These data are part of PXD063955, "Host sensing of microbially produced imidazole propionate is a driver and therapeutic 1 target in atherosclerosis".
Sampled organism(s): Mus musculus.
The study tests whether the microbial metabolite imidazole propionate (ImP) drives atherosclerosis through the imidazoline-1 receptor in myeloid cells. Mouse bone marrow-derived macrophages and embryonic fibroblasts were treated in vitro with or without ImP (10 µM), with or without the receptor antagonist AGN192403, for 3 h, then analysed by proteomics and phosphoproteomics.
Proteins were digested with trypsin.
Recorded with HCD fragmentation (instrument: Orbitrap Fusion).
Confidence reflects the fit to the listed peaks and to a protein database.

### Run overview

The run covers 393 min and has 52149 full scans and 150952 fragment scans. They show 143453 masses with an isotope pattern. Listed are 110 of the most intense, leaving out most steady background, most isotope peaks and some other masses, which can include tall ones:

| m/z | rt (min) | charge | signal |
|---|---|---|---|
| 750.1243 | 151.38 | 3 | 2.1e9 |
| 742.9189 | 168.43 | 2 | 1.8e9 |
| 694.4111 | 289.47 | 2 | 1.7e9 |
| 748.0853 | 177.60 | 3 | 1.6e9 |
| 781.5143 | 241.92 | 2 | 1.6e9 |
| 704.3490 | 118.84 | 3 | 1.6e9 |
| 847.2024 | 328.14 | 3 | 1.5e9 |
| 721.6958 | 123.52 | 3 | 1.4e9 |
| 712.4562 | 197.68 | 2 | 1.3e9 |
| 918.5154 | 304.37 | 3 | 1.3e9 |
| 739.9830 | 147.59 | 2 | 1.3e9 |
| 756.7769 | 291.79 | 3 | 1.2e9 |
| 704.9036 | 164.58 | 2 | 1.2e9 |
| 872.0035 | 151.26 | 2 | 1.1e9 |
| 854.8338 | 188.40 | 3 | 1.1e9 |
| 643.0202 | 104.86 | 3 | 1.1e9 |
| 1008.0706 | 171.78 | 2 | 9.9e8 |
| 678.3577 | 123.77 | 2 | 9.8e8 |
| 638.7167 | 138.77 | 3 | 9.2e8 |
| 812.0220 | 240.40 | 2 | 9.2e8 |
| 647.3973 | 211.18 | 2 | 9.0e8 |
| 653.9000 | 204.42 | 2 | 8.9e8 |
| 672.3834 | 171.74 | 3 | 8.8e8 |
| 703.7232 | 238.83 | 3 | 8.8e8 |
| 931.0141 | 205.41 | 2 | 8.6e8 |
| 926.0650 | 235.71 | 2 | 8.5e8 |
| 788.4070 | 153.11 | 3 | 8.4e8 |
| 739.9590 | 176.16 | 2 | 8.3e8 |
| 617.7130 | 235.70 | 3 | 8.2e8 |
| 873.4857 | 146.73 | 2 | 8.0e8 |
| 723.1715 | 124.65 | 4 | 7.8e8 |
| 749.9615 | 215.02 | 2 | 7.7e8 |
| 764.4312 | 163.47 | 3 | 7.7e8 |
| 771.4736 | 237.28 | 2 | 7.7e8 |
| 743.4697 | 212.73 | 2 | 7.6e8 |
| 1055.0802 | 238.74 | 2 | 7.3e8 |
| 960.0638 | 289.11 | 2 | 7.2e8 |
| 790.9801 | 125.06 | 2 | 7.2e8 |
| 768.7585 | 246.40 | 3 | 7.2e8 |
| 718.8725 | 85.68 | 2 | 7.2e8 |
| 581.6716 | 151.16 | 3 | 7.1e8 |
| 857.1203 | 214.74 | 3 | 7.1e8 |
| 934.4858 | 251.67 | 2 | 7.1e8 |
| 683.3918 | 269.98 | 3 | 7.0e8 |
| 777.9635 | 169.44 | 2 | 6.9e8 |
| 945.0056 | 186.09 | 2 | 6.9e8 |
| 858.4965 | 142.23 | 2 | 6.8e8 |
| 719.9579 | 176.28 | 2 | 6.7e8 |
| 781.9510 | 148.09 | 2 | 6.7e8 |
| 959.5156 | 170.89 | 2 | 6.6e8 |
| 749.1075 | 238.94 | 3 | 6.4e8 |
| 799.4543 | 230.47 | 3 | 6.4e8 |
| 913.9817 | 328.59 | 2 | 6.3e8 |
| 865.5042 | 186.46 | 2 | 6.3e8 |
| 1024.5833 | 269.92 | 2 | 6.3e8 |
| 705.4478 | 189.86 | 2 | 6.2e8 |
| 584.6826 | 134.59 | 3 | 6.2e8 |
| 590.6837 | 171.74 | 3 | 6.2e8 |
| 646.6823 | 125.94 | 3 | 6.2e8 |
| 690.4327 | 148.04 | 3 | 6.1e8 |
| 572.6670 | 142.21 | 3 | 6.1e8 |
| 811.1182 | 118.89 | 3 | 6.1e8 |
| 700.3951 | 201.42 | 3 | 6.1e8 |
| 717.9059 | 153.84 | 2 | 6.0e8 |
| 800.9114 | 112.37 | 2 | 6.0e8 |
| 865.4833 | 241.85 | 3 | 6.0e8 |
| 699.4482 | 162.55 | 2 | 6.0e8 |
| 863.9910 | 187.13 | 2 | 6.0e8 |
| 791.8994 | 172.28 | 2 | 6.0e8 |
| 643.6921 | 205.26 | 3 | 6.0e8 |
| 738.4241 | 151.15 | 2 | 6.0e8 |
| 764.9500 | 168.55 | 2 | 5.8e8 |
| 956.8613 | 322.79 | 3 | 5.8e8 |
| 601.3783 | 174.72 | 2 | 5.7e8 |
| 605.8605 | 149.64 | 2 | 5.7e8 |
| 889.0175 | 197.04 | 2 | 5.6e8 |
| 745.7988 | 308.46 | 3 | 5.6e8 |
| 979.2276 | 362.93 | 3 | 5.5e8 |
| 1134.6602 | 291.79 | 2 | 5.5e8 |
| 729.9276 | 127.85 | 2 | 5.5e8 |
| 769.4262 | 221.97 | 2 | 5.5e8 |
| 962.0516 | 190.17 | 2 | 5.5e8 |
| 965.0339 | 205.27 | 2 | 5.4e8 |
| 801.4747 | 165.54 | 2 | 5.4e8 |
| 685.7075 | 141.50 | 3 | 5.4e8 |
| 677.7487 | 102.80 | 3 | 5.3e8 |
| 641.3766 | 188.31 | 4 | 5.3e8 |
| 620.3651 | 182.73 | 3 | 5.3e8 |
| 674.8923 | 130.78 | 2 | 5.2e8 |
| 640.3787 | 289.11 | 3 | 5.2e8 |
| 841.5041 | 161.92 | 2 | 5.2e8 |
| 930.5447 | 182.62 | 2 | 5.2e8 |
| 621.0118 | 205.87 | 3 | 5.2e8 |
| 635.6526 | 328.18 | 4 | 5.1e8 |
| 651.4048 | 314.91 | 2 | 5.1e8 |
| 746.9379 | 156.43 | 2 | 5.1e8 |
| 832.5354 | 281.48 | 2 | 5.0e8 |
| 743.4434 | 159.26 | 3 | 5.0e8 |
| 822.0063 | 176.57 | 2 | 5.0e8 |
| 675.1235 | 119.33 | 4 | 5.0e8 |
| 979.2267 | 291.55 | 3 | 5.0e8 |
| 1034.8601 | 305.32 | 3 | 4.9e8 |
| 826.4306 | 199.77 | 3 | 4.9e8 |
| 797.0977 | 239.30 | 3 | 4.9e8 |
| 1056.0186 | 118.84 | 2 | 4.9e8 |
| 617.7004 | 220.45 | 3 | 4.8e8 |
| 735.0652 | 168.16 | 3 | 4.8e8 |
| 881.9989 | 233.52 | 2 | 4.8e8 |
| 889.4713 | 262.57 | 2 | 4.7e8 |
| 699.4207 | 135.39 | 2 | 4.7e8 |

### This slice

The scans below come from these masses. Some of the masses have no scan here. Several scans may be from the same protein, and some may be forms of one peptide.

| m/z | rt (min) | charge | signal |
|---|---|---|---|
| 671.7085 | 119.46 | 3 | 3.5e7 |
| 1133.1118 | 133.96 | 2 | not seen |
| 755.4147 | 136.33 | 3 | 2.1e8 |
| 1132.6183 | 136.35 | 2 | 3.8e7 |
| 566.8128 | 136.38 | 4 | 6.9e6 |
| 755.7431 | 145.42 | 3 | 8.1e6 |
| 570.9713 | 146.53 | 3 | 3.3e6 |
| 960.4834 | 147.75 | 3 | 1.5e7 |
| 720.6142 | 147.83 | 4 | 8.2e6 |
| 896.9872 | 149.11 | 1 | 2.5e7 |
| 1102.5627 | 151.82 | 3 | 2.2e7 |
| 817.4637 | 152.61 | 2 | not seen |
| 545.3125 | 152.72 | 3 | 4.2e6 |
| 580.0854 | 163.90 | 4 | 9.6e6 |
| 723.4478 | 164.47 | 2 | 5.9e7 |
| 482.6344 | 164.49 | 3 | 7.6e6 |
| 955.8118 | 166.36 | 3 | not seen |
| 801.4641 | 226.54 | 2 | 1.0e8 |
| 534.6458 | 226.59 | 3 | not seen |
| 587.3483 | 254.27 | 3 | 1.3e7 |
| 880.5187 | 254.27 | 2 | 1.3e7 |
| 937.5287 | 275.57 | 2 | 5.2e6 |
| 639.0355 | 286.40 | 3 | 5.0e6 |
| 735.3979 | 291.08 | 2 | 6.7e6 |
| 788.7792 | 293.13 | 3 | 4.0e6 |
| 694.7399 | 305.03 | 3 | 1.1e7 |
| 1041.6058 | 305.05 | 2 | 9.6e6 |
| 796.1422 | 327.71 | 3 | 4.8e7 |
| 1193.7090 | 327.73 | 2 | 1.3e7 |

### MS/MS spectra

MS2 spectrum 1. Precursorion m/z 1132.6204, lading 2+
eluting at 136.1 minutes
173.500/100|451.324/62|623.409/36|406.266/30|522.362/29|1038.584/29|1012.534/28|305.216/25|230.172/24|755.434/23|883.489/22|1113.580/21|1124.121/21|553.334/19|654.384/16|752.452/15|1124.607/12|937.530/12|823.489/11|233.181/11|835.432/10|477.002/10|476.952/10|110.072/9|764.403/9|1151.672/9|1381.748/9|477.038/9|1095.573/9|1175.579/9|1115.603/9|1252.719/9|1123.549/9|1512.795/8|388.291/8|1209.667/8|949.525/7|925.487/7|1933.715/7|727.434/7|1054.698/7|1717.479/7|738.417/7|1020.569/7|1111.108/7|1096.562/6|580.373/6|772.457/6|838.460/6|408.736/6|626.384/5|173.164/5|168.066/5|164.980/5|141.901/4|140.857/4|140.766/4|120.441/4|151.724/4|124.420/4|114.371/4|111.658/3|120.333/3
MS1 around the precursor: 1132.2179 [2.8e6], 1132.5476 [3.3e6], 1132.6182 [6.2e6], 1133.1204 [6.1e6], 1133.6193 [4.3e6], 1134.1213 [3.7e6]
Marked peaks:
451.32  y1 +K[+304.2071]
522.36  y2 +A
623.41  y3 +T
752.45  y4 +E
823.49  y5 +A
937.53  y6 +N
1038.58  y7 +T
1151.67  y8 +I
1252.72  y9 +T
1381.75  y10 +E
406.27  b1 +[+304.2071]-T
553.33  b2 +F
654.38  b3 +T
755.43  b4 +T
883.49  b5 +Q
1012.53  b6 +E
1113.58  b7 +T
1512.80  b11
1020.57  y7-H2O
1095.57  b7-H2O
1096.56  b7-NH3
626.38  a3
727.43  a4
1124.12  prec-NH3 2+
305.22  intact tag
Likeliest peptide: [+304.2071]-TFTTQETITNAETAK[+304.2071] [secure]

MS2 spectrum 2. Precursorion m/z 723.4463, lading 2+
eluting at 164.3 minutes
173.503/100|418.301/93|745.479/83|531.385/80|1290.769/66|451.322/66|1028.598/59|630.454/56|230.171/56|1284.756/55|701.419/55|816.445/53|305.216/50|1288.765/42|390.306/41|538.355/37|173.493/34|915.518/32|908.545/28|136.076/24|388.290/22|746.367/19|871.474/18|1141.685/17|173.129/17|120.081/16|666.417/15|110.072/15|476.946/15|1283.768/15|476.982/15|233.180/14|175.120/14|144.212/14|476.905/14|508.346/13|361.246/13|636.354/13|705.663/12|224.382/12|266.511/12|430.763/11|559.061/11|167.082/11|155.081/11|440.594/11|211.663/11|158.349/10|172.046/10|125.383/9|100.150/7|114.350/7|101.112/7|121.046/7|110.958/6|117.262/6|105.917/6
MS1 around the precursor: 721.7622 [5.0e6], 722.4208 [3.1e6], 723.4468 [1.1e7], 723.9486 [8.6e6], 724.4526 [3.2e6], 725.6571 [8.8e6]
Marked peaks:
451.32  y1 +K[+304.2071]
538.36  y2 +S
701.42  y3 +Y
816.45  y4 +D
915.52  y5 +V
1028.60  y6 +L
418.30  b1 +[+304.2071]-I
531.39  b2 +L
630.45  b3 +V
745.48  b4 +D
908.55  b5 +Y
390.31  a1
136.08  immonium Y
305.22  intact tag
Likeliest peptide: [+304.2071]-ILVDYSK[+304.2071] [secure]

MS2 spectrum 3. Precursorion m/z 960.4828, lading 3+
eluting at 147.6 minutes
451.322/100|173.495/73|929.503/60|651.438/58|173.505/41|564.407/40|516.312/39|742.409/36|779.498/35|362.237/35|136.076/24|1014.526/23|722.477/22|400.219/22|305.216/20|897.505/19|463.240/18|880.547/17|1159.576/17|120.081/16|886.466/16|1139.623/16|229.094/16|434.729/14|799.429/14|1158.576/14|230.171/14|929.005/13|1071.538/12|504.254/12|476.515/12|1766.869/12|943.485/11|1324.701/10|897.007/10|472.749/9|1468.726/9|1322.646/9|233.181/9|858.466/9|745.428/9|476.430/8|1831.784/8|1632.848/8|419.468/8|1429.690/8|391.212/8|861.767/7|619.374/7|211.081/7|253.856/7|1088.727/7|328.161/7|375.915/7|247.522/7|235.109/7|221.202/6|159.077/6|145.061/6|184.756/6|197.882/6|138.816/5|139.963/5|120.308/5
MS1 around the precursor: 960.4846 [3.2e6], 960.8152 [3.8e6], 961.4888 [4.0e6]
Marked peaks:
451.32  y1 +K[+304.2071]
564.41  y2 +L
651.44  y3 +S
722.48  y4 +A
779.50  y5 +G
880.55  y6 +T
1139.62  y9 +GSD
1324.70  y11 +GQ
362.24  b1 +[+304.2071]-G
516.31  b3 +PG
742.41  b5 +PE
799.43  b6 +G
886.47  b7 +S
943.49  b8 +G
1014.53  b9 +A
1071.54  b10 +G
1158.58  b11 +S
858.47  a7
145.06  internal GS
159.08  internal TG
235.11  internal FS
120.08  immonium F
136.08  immonium Y
305.22  intact tag
1159.58  b11 isotope
Likeliest peptide: [+304.2071]-GPGPEGSGAGSYFSGQGSDTGASLK[+304.2071] [secure]

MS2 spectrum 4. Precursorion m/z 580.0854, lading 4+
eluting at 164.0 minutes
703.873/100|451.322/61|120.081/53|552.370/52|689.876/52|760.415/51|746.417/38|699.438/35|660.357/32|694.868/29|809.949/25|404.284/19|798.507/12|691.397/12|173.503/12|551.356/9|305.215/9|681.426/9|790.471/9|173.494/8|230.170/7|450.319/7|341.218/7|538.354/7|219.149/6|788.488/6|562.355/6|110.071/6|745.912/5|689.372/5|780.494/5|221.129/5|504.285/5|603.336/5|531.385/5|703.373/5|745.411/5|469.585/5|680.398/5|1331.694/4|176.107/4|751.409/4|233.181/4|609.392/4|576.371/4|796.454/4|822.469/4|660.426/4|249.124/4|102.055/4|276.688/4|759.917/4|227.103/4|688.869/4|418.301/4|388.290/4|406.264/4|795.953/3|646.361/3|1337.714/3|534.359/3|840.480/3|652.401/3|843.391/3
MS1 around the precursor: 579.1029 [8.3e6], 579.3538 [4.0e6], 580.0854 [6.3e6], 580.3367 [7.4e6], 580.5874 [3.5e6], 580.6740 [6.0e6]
Marked peaks:
451.32  y1 +K[+304.2071]
552.37  y2 +T
276.69  y2 2+
699.44  y3 +F
798.51  y4 +V
404.28  b1 +[+304.2071]-V
551.36  b2 +F
680.40  b3 +E
504.29  b6 2+ +GNR
603.34  b8 2+ +PT
660.36  b9 2+ +N
703.87  b10 2+ +S
760.42  b11 2+ +I
809.95  b12 2+ +V
534.36  y2-H2O
681.43  y3-H2O
341.22  y3-H2O 2+
780.49  y4-H2O
694.87  b10-H2O 2+
751.41  b11-H2O 2+
652.40  a3
221.13  internal FT-CO
249.12  internal FT
102.06  immonium E
120.08  immonium F
305.22  intact tag
Likeliest peptide: [+304.2071]-VFEGNRPTNSIVFTK[+304.2071] [secure]

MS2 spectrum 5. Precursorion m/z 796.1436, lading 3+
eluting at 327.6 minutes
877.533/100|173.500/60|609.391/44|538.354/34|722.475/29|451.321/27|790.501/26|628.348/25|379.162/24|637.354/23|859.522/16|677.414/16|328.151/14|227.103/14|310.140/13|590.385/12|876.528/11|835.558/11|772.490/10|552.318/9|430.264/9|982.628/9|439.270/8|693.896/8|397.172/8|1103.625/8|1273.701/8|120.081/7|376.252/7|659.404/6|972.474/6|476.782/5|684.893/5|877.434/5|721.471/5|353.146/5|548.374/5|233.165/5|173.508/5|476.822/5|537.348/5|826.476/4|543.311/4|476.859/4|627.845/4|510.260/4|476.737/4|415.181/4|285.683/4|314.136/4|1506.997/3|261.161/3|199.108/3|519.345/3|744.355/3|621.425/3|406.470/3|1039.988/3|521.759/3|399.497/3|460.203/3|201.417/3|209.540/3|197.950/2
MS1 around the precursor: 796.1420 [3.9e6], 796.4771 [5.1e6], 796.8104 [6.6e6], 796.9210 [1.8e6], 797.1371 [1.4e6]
Marked peaks:
451.32  y1 +K[+304.2071]
538.35  y2 +S
609.39  y3 +A
722.48  y4 +I
835.56  y5 +I
982.63  y6 +F
519.35  b2 +[+304.2071]-TL
590.39  b3 +A
677.41  b4 +S
790.50  b5 +L
877.53  b6 +S
1103.63  b8 +PE
659.40  b4-H2O
772.49  b5-H2O
859.52  b6-H2O
1273.70  b10-H2O
199.11  internal PE-CO
227.10  internal PE
233.17  internal LF-CO
261.16  internal LF
310.14  internal PET-H2O
314.14  internal SPE
328.15  internal PET
415.18  internal SPET
120.08  immonium F
Likeliest peptide: [+304.2071]-TLASLSPETSLFIIASK[+304.2071] [secure]

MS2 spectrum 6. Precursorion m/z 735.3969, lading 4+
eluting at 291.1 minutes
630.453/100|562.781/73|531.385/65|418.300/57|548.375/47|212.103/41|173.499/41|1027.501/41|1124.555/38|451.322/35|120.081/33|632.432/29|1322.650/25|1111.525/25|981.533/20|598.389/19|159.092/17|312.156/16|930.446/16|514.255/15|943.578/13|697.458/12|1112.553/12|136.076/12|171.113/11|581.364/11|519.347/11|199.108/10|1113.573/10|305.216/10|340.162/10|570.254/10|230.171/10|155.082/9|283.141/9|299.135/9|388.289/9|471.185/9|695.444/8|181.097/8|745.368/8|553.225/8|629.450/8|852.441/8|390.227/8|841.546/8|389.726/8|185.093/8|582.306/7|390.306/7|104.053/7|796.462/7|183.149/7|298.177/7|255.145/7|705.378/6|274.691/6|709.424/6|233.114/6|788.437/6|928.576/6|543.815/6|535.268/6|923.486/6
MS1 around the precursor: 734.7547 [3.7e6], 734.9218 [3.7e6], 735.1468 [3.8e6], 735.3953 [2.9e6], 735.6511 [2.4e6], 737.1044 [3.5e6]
Marked peaks:
582.31  y4
745.37  y5 +Y
930.45  y7 +GQ
1027.50  y8 +P
514.26  y8 2+
1124.56  y9 +P
562.78  y9 2+
1322.65  y11 +PT
418.30  b1 +[+304.2071]-L
531.39  b2 +I
630.45  b3 +V
841.55  b5 +PN
928.58  b6 +S
255.15  y2-NH3
283.14  y4-NH3 2+
390.31  a1
155.08  internal PG
171.11  internal TP-CO
181.10  internal TP-H2O
199.11  internal TP
212.10  internal PN
299.14  internal PNS
471.19  internal PNSN[+0.9840]G
570.25  internal PNSN[+0.9840]GV
120.08  immonium F
136.08  immonium Y
305.22  intact tag
Likeliest peptide: [+304.2071]-LIVPNSN[+0.9840]GVITTTPTPPGQYFYPR at M+1 [probable]

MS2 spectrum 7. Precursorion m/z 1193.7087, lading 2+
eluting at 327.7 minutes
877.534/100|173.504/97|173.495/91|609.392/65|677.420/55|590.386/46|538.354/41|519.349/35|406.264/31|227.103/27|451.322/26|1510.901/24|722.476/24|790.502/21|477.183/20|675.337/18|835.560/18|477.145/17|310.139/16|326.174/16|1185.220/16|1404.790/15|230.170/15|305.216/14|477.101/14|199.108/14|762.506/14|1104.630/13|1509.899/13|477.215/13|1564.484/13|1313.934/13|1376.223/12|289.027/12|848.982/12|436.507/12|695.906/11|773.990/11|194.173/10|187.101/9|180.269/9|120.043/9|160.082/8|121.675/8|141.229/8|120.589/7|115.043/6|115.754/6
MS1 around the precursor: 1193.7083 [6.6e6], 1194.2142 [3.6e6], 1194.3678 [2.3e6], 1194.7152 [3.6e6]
The same neutral mass as scan 5, at another charge and at about the same time. Shared peaks include that scan's b4, b5, b6, y1, y2, y3, y4 and y5.
Marked peaks:
451.32  y1 +K[+304.2071]
538.35  y2 +S
609.39  y3 +A
722.48  y4 +I
835.56  y5 +I
1509.90  y11
406.26  b1 +[+304.2071]-T
519.35  b2 +L
590.39  b3 +A
677.42  b4 +S
790.50  b5 +L
877.53  b6 +S
1404.79  b11
762.51  a5
199.11  internal PE-CO
227.10  internal PE
675.34  internal PETSLF
305.22  intact tag
1510.90  y11 isotope
Likeliest peptide: [+304.2071]-TLASLSPETSLFIIASK[+304.2071] [secure]

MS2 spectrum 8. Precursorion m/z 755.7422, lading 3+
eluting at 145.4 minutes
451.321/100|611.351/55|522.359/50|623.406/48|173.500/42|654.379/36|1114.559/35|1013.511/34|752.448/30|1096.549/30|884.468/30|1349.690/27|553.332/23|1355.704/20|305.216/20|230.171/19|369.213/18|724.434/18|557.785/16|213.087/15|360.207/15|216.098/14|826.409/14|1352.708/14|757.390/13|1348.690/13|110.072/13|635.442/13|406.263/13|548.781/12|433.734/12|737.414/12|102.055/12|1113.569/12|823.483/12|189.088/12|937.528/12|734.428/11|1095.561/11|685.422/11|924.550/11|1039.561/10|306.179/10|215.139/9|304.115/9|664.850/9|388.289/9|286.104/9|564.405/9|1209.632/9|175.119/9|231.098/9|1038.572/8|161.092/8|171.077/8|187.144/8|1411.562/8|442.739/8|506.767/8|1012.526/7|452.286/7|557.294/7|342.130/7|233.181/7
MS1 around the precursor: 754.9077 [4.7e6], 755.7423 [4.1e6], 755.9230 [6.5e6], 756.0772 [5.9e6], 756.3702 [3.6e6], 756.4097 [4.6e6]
Relative to scan 1, this peptide measures about 0.98 Da heavier. Shared peaks include that scan's b3, y1, y2, y3, y4, y5, y6 and y7. Moved by the same mass: scan 1's b5 to 884.47, b6 to 1013.51, b7 to 1114.56.
Marked peaks:
451.32  y1 +K[+304.2071]
522.36  y2 +A
623.41  y3 +T
752.45  y4 +E
823.48  y5 +A
937.53  y6 +N
1038.57  y7 +T
406.26  b1 +[+304.2071]-T
553.33  b2 +F
654.38  b3 +T
884.47  b5 +TQ[+0.9840]
1013.51  b6 +E
1114.56  b7 +T
737.41  b4-H2O
1096.55  b7-H2O
1209.63  b8-H2O
187.14  internal TI-CO
213.09  internal TQ[+0.9840]-H2O
215.14  internal TI
216.10  internal TN
231.10  internal TQ[+0.9840]
102.06  immonium E
305.22  intact tag
Likeliest peptide: [+304.2071]-TFTTQ[+0.9840]ETITNAETAK[+304.2071] [secure]

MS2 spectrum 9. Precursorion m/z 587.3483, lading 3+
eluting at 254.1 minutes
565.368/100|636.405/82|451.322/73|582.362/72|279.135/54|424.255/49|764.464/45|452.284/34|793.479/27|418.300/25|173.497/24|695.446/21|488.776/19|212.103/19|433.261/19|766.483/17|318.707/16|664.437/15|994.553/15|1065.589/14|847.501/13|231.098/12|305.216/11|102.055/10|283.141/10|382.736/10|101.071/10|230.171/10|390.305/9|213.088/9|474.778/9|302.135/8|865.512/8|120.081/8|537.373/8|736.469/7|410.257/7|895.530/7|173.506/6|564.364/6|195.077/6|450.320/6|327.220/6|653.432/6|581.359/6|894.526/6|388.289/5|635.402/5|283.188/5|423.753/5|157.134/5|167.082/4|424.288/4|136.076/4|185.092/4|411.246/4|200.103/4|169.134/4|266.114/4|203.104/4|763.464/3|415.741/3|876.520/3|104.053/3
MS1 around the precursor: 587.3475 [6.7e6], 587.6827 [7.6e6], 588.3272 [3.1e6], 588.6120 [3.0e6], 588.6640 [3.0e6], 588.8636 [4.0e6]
Marked peaks:
451.32  y1 +K[+304.2071]
582.36  y2 +M
695.45  y3 +L
766.48  y4 +A
895.53  y5 +E
452.28  b1 +[+304.2071]-F
565.37  b2 +L
636.41  b3 +A
764.46  b4 +Q
865.51  b5 +T
994.55  b6 +E
1065.59  b7 +A
847.50  b5-H2O
424.29  a1
537.37  a2
736.47  a4
200.10  internal AQ
203.10  internal TE-CO
213.09  internal TE-H2O
231.10  internal TE
302.14  internal TEA
101.07  immonium Q
102.06  immonium E
104.05  immonium M
120.08  immonium F
305.22  intact tag
Likeliest peptide: [+304.2071]-FLAQTEALMK[+304.2071] [secure]

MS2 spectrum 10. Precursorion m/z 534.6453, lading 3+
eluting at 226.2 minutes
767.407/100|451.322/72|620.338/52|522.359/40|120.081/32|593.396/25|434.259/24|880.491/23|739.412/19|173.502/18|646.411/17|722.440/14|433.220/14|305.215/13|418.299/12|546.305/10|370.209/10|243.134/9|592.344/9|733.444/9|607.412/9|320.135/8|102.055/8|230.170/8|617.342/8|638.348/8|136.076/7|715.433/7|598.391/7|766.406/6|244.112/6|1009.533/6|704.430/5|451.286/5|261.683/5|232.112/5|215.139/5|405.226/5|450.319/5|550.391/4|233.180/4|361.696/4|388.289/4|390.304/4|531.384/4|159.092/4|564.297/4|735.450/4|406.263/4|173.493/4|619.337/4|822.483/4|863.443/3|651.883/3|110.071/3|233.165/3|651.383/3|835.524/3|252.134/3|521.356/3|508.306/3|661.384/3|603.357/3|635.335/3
Marked peaks:
451.32  y1 +K[+304.2071]
522.36  y2 +A
261.68  y2 2+
593.40  y3 +A
722.44  y4 +E
835.52  y5 +L
434.26  b1 +[+304.2071]-E
620.34  b2 +W
767.41  b3 +F
880.49  b4 +L
1009.53  b5 +E
704.43  y4-H2O
406.26  a1
592.34  a2
739.41  a3
215.14  internal LE-CO
243.13  internal LE
102.06  immonium E
120.08  immonium F
159.09  immonium W
305.22  intact tag
Likeliest peptide: [+304.2071]-EWFLEAAK[+304.2071] [secure]

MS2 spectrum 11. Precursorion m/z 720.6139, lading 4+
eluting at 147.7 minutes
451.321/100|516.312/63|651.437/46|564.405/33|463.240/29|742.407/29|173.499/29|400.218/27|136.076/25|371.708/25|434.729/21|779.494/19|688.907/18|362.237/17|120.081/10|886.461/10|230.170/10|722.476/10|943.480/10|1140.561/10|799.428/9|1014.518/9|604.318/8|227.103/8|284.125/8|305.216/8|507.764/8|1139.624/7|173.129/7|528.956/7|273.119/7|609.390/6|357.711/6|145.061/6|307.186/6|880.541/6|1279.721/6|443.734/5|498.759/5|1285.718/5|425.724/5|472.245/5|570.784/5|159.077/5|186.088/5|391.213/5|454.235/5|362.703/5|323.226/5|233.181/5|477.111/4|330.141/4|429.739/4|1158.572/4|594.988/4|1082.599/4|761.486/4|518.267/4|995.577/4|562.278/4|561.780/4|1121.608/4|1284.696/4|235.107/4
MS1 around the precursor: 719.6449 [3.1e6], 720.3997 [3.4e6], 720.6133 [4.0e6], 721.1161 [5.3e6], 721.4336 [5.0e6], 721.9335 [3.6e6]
Same neutral mass as scan 3, at another charge and at about the same time. Shared peaks include that scan's b11, y1, y2, y3, y4, y5, y6 and y9.
Marked peaks:
451.32  y1 +K[+304.2071]
564.41  y2 +L
651.44  y3 +S
722.48  y4 +A
779.49  y5 +G
880.54  y6 +T
995.58  y7 +D
1082.60  y8 +S
1139.62  y9 +G
362.24  b1 +[+304.2071]-G
516.31  b3 +PG
742.41  b5 +PE
799.43  b6 +G
886.46  b7 +S
943.48  b8 +G
1014.52  b9 +A
1158.57  b11 +GS
761.49  y5-H2O
1121.61  y9-H2O
1140.56  b11-H2O
145.06  internal GS
159.08  internal TG
186.09  internal GQ
227.10  internal PE
235.11  internal FS
273.12  internal SGQ
284.13  internal GPE
330.14  internal SGQG
120.08  immonium F
136.08  immonium Y
305.22  intact tag
Likeliest peptide: [+304.2071]-GPGPEGSGAGSYFSGQGSDTGASLK[+304.2071] [secure]

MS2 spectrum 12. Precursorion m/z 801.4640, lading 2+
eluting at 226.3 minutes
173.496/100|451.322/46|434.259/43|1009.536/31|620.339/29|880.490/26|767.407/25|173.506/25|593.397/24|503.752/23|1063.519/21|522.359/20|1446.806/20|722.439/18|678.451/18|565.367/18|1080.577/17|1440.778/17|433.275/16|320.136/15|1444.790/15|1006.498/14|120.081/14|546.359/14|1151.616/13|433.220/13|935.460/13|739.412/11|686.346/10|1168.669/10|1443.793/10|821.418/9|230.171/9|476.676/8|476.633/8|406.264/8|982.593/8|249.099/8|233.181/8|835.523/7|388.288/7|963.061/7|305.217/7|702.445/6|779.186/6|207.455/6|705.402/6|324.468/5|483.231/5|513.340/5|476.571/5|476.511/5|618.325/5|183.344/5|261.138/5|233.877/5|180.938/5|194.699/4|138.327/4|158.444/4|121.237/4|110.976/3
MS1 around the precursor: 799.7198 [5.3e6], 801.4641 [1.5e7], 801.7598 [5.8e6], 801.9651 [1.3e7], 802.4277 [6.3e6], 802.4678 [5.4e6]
Same neutral mass as scan 10, at another charge and at about the same time. Shared peaks include that scan's b3, b4, b5, y1, y2, y3, y4 and y5.
Marked peaks:
451.32  y1 +K[+304.2071]
522.36  y2 +A
593.40  y3 +A
722.44  y4 +E
835.52  y5 +L
982.59  y6 +F
1168.67  y7 +W
434.26  b1 +[+304.2071]-E
620.34  b2 +W
767.41  b3 +F
880.49  b4 +L
1009.54  b5 +E
1080.58  b6 +A
1151.62  b7 +A
406.26  a1
739.41  a3
120.08  immonium F
305.22  intact tag
Likeliest peptide: [+304.2071]-EWFLEAAK[+304.2071] [secure]
Likely interfering peptide: [+304.2071]-QLC[+57.0215]DNAGFDATNILNK[+304.2071] (3+), giving b2 546.36, y2 565.37, y3 678.45, b4 821.42, b5 935.46, b6 1006.50, b7 1063.52

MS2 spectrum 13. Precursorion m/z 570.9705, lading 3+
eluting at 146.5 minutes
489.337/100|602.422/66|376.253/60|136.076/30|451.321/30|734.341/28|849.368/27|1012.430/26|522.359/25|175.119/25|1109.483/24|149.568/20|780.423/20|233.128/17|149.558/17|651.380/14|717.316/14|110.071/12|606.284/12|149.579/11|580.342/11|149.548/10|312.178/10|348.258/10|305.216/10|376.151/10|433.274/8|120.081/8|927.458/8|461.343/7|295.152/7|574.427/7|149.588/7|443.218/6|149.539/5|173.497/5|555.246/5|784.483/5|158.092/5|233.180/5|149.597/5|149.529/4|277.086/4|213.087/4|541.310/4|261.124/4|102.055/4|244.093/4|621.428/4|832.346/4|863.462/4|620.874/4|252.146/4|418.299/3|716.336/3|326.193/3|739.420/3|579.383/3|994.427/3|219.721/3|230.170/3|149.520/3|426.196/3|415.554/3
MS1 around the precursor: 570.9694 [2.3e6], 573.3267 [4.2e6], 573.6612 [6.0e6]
Marked peaks:
175.12  y1 +R
312.18  y2 +H
443.22  y3 +M
606.28  y4 +Y
734.34  y5 +Q
849.37  y6 +D
1012.43  y7 +Y
1109.48  y8 +P
555.25  y8 2+
376.25  b1 +[+304.2071]-A
489.34  b2 +L
602.42  b3 +L
158.09  y1-NH3
295.15  y2-NH3
426.20  y3-NH3
717.32  y5-NH3
832.35  y6-NH3
994.43  y7-H2O
348.26  a1
461.34  a2
574.43  a3
233.13  internal PY-CO
244.09  internal DQ
261.12  internal PY
376.15  internal PYD
110.07  immonium H
136.08  immonium Y
305.22  intact tag
Likeliest peptide: [+304.2071]-ALLPYDQYMHR [secure]

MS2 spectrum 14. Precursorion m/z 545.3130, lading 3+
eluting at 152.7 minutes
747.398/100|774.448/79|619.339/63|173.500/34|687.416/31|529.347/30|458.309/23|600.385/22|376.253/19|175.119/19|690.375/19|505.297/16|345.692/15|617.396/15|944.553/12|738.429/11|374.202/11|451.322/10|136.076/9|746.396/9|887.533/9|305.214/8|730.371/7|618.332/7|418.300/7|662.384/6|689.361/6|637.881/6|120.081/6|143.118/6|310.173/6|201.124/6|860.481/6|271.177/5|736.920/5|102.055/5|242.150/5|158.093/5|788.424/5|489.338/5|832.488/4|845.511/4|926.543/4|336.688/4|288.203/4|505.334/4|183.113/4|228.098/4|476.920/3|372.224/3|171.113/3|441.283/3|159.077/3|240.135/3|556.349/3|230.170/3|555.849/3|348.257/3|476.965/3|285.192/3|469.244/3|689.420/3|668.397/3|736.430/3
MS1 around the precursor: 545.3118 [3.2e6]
Marked peaks:
175.12  y1 +R
288.20  y2 +L
458.31  y4 +GL
529.35  y5 +A
600.39  y6 +A
687.42  y7 +S
774.45  y8 +S
887.53  y9 +L
944.55  y10 +G
376.25  b1 +[+304.2071]-A
505.30  b2 +E
619.34  b3 +N
690.38  b4 +A
747.40  b5 +G
860.48  b6 +L
158.09  y1-NH3
271.18  y2-NH3
441.28  y4-NH3
926.54  y10-H2O
730.37  b5-NH3
348.26  a1
662.38  a4
832.49  a6
143.12  internal GL-CO
159.08  internal SA
171.11  internal GL
183.11  internal LS-H2O
201.12  internal LS
242.15  internal AGL
102.06  immonium E
305.21  intact tag
Likeliest peptide: [+304.2071]-AENAGLSSAAGLLR [secure]

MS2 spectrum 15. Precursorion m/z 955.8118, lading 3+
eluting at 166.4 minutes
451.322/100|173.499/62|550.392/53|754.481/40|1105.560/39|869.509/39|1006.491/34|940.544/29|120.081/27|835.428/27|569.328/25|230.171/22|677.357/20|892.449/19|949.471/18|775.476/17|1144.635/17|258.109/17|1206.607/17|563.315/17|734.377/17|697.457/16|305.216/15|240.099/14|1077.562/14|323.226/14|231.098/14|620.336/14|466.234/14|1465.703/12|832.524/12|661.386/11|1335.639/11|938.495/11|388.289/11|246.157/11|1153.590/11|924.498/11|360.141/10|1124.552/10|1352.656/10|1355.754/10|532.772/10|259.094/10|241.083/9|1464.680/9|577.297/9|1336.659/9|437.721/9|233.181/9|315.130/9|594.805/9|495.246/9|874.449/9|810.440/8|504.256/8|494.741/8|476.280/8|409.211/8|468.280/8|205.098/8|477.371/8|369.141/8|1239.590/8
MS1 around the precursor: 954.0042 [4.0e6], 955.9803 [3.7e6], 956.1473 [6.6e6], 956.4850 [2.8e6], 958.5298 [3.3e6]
Marked peaks:
451.32  y1 +K[+304.2071]
550.39  y2 +V
697.46  y3 +F
754.48  y4 +G
869.51  y5 +D
940.54  y6 +A
1144.64  y8 +GF
476.28  b3 +[+304.2071]-GGG
563.32  b4 +S
620.34  b5 +G
677.36  b6 +G
734.38  b7 +G
835.43  b8 +T
892.45  b9 +G
949.47  b10 +G
1006.49  b11 +G
1105.56  b12 +V
1206.61  b13 +T
1335.64  b14 +E
1077.56  a12
205.10  internal GF
231.10  internal TE
240.10  internal EQ-H2O
241.08  internal EE-H2O
258.11  internal EQ
259.09  internal EE
315.13  internal QEG
360.14  internal TEE
120.08  immonium F
305.22  intact tag
Likeliest peptide: [+304.2071]-GGGSGGGTGGGVTEEQEGFADGFVK[+304.2071] [secure]

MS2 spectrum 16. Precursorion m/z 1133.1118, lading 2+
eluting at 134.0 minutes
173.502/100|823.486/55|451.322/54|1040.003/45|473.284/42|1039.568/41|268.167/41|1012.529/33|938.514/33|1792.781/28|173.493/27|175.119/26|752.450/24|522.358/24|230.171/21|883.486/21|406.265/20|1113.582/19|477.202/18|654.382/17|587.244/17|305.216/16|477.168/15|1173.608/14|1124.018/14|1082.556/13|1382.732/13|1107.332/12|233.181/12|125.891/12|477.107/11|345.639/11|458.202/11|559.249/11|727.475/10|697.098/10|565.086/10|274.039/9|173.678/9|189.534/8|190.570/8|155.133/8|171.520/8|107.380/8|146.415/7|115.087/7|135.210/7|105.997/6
The same neutral mass as scan 8, in a different charge state, but 11 min earlier. A modification may sit on another residue here, which would move the fragments between the two sites. The peaks in common include scan 8's b1, b3, y1, y2, y4 and y5.
Marked peaks:
451.32  y1 +K[+304.2071]
522.36  y2 +A
752.45  y4 +ET
823.49  y5 +A
938.51  y6 +N[+0.9840]
1039.57  y7 +T
1382.73  y10 +ETI
406.27  b1 +[+304.2071]-T
654.38  b3 +FT
883.49  b5 +TQ
1012.53  b6 +E
1113.58  b7 +T
305.22  intact tag
Likeliest peptide: [+304.2071]-TFTTQETITN[+0.9840]AETAK[+304.2071] [secure]

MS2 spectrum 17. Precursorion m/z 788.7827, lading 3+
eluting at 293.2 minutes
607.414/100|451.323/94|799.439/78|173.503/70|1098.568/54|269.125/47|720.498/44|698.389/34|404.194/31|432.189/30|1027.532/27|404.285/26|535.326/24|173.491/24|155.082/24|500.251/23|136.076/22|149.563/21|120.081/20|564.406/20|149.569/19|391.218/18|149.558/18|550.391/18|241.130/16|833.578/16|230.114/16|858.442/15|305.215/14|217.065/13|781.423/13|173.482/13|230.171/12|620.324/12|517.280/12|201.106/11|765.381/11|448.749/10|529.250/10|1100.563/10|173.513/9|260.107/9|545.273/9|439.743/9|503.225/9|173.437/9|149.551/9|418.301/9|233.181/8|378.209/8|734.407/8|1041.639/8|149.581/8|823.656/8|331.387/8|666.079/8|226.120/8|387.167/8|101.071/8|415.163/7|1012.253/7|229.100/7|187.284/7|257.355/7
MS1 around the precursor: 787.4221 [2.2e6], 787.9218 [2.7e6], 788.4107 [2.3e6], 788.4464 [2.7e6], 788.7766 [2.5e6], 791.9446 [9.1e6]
Marked peaks:
451.32  y1 +K[+304.2071]
550.39  y2 +V
607.41  y3 +G
720.50  y4 +L
833.58  y5 +L
404.29  b1 +[+304.2071]-V
535.33  b2 +M
101.07  immonium Q
305.22  intact tag
Likeliest peptide: [+304.2071]-VMTHVSNGC[+57.0215]QLLLGVK[+304.2071] [probable]

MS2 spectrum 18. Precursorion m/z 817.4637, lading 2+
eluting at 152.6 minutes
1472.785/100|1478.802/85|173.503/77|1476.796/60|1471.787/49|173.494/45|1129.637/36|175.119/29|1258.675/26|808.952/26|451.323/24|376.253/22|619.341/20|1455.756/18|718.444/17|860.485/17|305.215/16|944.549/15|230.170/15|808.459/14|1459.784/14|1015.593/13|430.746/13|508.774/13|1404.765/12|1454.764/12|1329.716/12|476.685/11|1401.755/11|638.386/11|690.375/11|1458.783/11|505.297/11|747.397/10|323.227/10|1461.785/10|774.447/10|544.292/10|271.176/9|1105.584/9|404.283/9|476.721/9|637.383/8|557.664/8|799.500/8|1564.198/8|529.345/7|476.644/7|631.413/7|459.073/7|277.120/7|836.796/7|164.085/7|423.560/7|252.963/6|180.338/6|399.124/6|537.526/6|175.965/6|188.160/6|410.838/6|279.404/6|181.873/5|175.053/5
Same neutral mass as scan 14, in a different charge state and at about the same time. The peaks in common include that scan's b3, b4, b5, b6, y1, y5, y8 and y10.
Marked peaks:
175.12  y1 +R
529.35  y5
774.45  y8 +SSA
944.55  y10 +GL
1015.59  y11 +A
1129.64  y12 +N
1258.68  y13 +E
376.25  b1 +[+304.2071]-A
505.30  b2 +E
619.34  b3 +N
690.38  b4 +A
747.40  b5 +G
860.49  b6 +L
1105.58  b9 +SSA
271.18  y2-NH3
1329.72  b12-NH3
808.46  prec-H2O 2+
808.95  prec-NH3 2+
305.22  intact tag
Likeliest peptide: [+304.2071]-AENAGLSSAAGLLR [secure]

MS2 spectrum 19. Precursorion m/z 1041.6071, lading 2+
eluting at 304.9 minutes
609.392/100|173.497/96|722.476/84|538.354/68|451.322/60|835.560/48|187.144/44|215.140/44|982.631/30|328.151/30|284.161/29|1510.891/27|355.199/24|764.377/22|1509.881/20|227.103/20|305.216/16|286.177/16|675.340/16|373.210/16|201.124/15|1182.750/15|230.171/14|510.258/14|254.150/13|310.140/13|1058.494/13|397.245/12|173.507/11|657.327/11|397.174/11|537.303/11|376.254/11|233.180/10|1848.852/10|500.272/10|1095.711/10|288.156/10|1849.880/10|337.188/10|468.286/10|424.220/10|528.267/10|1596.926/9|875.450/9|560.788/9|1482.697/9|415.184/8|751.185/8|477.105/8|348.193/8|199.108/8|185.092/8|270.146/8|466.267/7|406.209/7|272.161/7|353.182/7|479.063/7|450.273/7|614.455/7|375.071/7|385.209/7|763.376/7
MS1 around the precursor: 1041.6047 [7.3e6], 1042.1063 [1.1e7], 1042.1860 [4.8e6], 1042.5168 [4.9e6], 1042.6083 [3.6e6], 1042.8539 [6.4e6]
Relative to scan 7, this peptide measures about 304.20 Da lighter. Recurring here: scan 7's y1, y2, y3, y4, y5 and y11. Moved by the same mass: that scan's b2 to 215.14, b3 to 286.18, b4 to 373.21.
Marked peaks:
451.32  y1 +K[+304.2071]
538.35  y2 +S
609.39  y3 +A
722.48  y4 +I
835.56  y5 +I
982.63  y6 +F
1095.71  y7 +L
1182.75  y8 +S
1509.88  y11 +PET
1596.93  y12 +S
215.14  b2 +TL
286.18  b3 +A
373.21  b4 +S
355.20  b4-H2O
468.29  b5-H2O
187.14  a2
185.09  internal SP
199.11  internal PE-CO
201.12  internal SL
227.10  internal PE
254.15  internal LAS-H2O
270.15  internal SLS-H2O
272.16  internal LAS
288.16  internal SLS
310.14  internal PET-H2O
328.15  internal PET
348.19  internal SLF
385.21  internal SLSP
415.18  internal SPET
528.27  internal PETSL
675.34  internal PETSLF
305.22  intact tag
1510.89  y11 isotope
Likeliest peptide: TLASLSPETSLFIIASK[+304.2071] [secure]

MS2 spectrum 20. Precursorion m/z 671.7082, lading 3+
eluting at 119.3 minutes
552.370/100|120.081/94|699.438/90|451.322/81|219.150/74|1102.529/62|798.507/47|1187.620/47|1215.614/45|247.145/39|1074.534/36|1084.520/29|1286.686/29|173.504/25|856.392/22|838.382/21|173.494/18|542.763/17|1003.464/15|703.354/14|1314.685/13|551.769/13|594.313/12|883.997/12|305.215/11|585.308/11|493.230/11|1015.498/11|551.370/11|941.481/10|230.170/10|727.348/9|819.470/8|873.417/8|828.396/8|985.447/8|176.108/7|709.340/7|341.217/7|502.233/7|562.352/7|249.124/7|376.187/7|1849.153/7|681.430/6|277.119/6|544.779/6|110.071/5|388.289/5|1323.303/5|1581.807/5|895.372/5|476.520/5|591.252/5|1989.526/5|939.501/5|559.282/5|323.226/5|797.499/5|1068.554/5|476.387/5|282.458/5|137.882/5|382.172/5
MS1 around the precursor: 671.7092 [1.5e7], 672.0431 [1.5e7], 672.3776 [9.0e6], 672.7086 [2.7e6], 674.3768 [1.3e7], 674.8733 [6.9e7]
Relative to scan 4, this peptide measures about 304.21 Da lighter. The peaks in common include scan 4's y1, y2, y3 and y4. Moved by the same mass, divided by the ion's charge: that scan's b2 to 247.15, b3 to 376.19, b10 2+ to 551.77.
Marked peaks:
451.32  y1 +K[+304.2071]
552.37  y2 +T
699.44  y3 +F
798.51  y4 +V
819.47  y12 2+
884.00  y13 2+ +E
247.15  b2 +VF
376.19  b3 +E
703.35  b6 +GNR
1015.50  b9 +PTN
1102.53  b10 +S
551.77  b10 2+
1215.61  b11 +I
1314.69  b12 +V
681.43  y3-H2O
341.22  y3-H2O 2+
1084.52  b10-H2O
542.76  b10-H2O 2+
219.15  a2
1074.53  a10
1187.62  a11
1286.69  a12
249.12  internal FT
277.12  internal FE
120.08  immonium F
305.22  intact tag
Likeliest peptide: VFEGNRPTNSIVFTK[+304.2071] [secure]

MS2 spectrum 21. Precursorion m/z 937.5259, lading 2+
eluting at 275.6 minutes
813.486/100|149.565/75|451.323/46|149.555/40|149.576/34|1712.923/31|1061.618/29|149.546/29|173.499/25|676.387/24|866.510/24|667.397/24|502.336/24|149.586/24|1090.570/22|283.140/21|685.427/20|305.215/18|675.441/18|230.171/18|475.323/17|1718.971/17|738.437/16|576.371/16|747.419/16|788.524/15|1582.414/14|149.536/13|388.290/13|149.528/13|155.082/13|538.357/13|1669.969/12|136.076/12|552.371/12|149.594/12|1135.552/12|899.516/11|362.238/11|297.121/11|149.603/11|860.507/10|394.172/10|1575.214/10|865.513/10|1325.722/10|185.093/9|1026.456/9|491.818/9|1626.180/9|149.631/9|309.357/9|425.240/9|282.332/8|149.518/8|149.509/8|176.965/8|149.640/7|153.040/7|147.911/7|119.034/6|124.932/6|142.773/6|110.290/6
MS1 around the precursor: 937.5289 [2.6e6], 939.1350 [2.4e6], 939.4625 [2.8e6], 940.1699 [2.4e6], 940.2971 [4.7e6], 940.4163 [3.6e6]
Marked peaks:
451.32  y1 +K[+304.2071]
538.36  y2 +S
685.43  y3 +F
899.52  y5 +DV
676.39  b3 +[+304.2071]-ELE
747.42  b4 +A
860.51  b5 +L
1090.57  b7 +DD
305.22  intact tag
Likeliest peptide: [+304.2071]-ELEALDDVFSK[+304.2071] [secure]

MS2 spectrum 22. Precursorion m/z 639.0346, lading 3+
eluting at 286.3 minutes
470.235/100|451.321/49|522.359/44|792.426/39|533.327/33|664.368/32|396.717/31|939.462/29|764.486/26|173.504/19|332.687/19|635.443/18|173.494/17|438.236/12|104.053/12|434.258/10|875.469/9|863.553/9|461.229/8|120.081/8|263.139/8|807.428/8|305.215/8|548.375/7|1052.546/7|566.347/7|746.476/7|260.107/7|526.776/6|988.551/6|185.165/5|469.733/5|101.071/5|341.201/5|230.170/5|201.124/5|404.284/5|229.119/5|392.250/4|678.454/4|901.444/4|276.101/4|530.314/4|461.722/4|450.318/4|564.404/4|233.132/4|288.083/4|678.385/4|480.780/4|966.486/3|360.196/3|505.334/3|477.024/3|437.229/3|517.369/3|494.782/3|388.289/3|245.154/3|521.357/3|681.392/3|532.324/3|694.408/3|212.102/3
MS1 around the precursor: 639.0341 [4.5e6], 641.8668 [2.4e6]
Marked peaks:
451.32  y1 +K[+304.2071]
522.36  y2 +A
635.44  y3 +L
764.49  y4 +E
863.55  y5 +V
434.26  b1 +[+304.2071]-E
533.33  b2 +V
664.37  b3 +M
792.43  b4 +Q
939.46  b5 +M[+15.9949]
1052.55  b6 +L
746.48  y4-H2O
875.47  b5-CH4SO
988.55  b6-CH4SO
505.33  a2
201.12  internal VE-CO
229.12  internal VE
260.11  internal MQ
276.10  internal QM[+15.9949]
360.20  internal M[+15.9949]LV
101.07  immonium Q
104.05  immonium M
305.22  intact tag
Likeliest peptide: [+304.2071]-EVMQM[+15.9949]LVELAK[+304.2071] [secure]

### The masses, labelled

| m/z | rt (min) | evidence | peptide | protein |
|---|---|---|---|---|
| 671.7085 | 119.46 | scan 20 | VFEGNRPTNSIVFTK[+304.2071] | Gpi |
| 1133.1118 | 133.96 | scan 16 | [+304.2071]-TFTTQETITN[+0.9840]AETAK[+304.2071] | Gpi |
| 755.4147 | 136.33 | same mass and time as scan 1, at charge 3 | [+304.2071]-TFTTQETITNAETAK[+304.2071] | Gpi |
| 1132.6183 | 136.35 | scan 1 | [+304.2071]-TFTTQETITNAETAK[+304.2071] | Gpi |
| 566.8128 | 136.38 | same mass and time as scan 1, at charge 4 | [+304.2071]-TFTTQETITNAETAK[+304.2071] | Gpi |
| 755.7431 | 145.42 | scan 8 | [+304.2071]-TFTTQ[+0.9840]ETITNAETAK[+304.2071] | Gpi |
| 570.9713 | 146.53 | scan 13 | [+304.2071]-ALLPYDQYMHR | Gpi |
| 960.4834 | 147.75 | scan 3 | [+304.2071]-GPGPEGSGAGSYFSGQGSDTGASLK[+304.2071] | Junb |
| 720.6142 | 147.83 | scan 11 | [+304.2071]-GPGPEGSGAGSYFSGQGSDTGASLK[+304.2071] | Junb |
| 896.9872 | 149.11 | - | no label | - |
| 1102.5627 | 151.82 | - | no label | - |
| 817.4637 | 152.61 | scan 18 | [+304.2071]-AENAGLSSAAGLLR | Junb |
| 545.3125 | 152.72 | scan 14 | [+304.2071]-AENAGLSSAAGLLR | Junb |
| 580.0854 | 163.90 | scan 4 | [+304.2071]-VFEGNRPTNSIVFTK[+304.2071] | Gpi |
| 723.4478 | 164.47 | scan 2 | [+304.2071]-ILVDYSK[+304.2071] | Gpi |
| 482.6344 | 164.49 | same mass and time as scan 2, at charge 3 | [+304.2071]-ILVDYSK[+304.2071] | Gpi |
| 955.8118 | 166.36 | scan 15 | [+304.2071]-GGGSGGGTGGGVTEEQEGFADGFVK[+304.2071] | Junb |
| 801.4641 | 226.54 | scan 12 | [+304.2071]-EWFLEAAK[+304.2071] | Gpi |
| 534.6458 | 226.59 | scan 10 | [+304.2071]-EWFLEAAK[+304.2071] | Gpi |
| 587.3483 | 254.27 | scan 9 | [+304.2071]-FLAQTEALMK[+304.2071] | Gpi |
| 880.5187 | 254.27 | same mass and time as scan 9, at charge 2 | [+304.2071]-FLAQTEALMK[+304.2071] | Gpi |
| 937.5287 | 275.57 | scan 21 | [+304.2071]-ELEALDDVFSK[+304.2071] | Nenf |
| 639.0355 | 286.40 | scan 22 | [+304.2071]-EVMQM[+15.9949]LVELAK[+304.2071] | Gpi |
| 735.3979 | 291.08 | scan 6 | [+304.2071]-LIVPNSN[+0.9840]GVITTTPTPPGQYFYPR at M+1 | Junb |
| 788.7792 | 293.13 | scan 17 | [+304.2071]-VMTHVSNGC[+57.0215]QLLLGVK[+304.2071] | Junb |
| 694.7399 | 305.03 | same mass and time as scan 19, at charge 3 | TLASLSPETSLFIIASK[+304.2071] | Gpi |
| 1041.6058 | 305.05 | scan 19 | TLASLSPETSLFIIASK[+304.2071] | Gpi |
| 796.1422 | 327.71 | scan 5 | [+304.2071]-TLASLSPETSLFIIASK[+304.2071] | Gpi |
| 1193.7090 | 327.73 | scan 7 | [+304.2071]-TLASLSPETSLFIIASK[+304.2071] | Gpi |

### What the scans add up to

- Scans 1, 2, 4, 5, 7, 8, 9, 10, 12, 13, 16, 19, 20 and 22: 8 peptides of Glucose-6-phosphate isomerase (Gpi, P06745). These scans cover residues 51-57, 63-73, 195-234, 337-347, 429-438 and 467-481 of its 558 residues.
- Scans 3, 6, 11, 14, 15, 17 and 18: 5 peptides of Transcription factor JunB (Junb, P09450). These scans cover residues 57-81, 90-138, 302-315 and 325-340 of its 344 residues.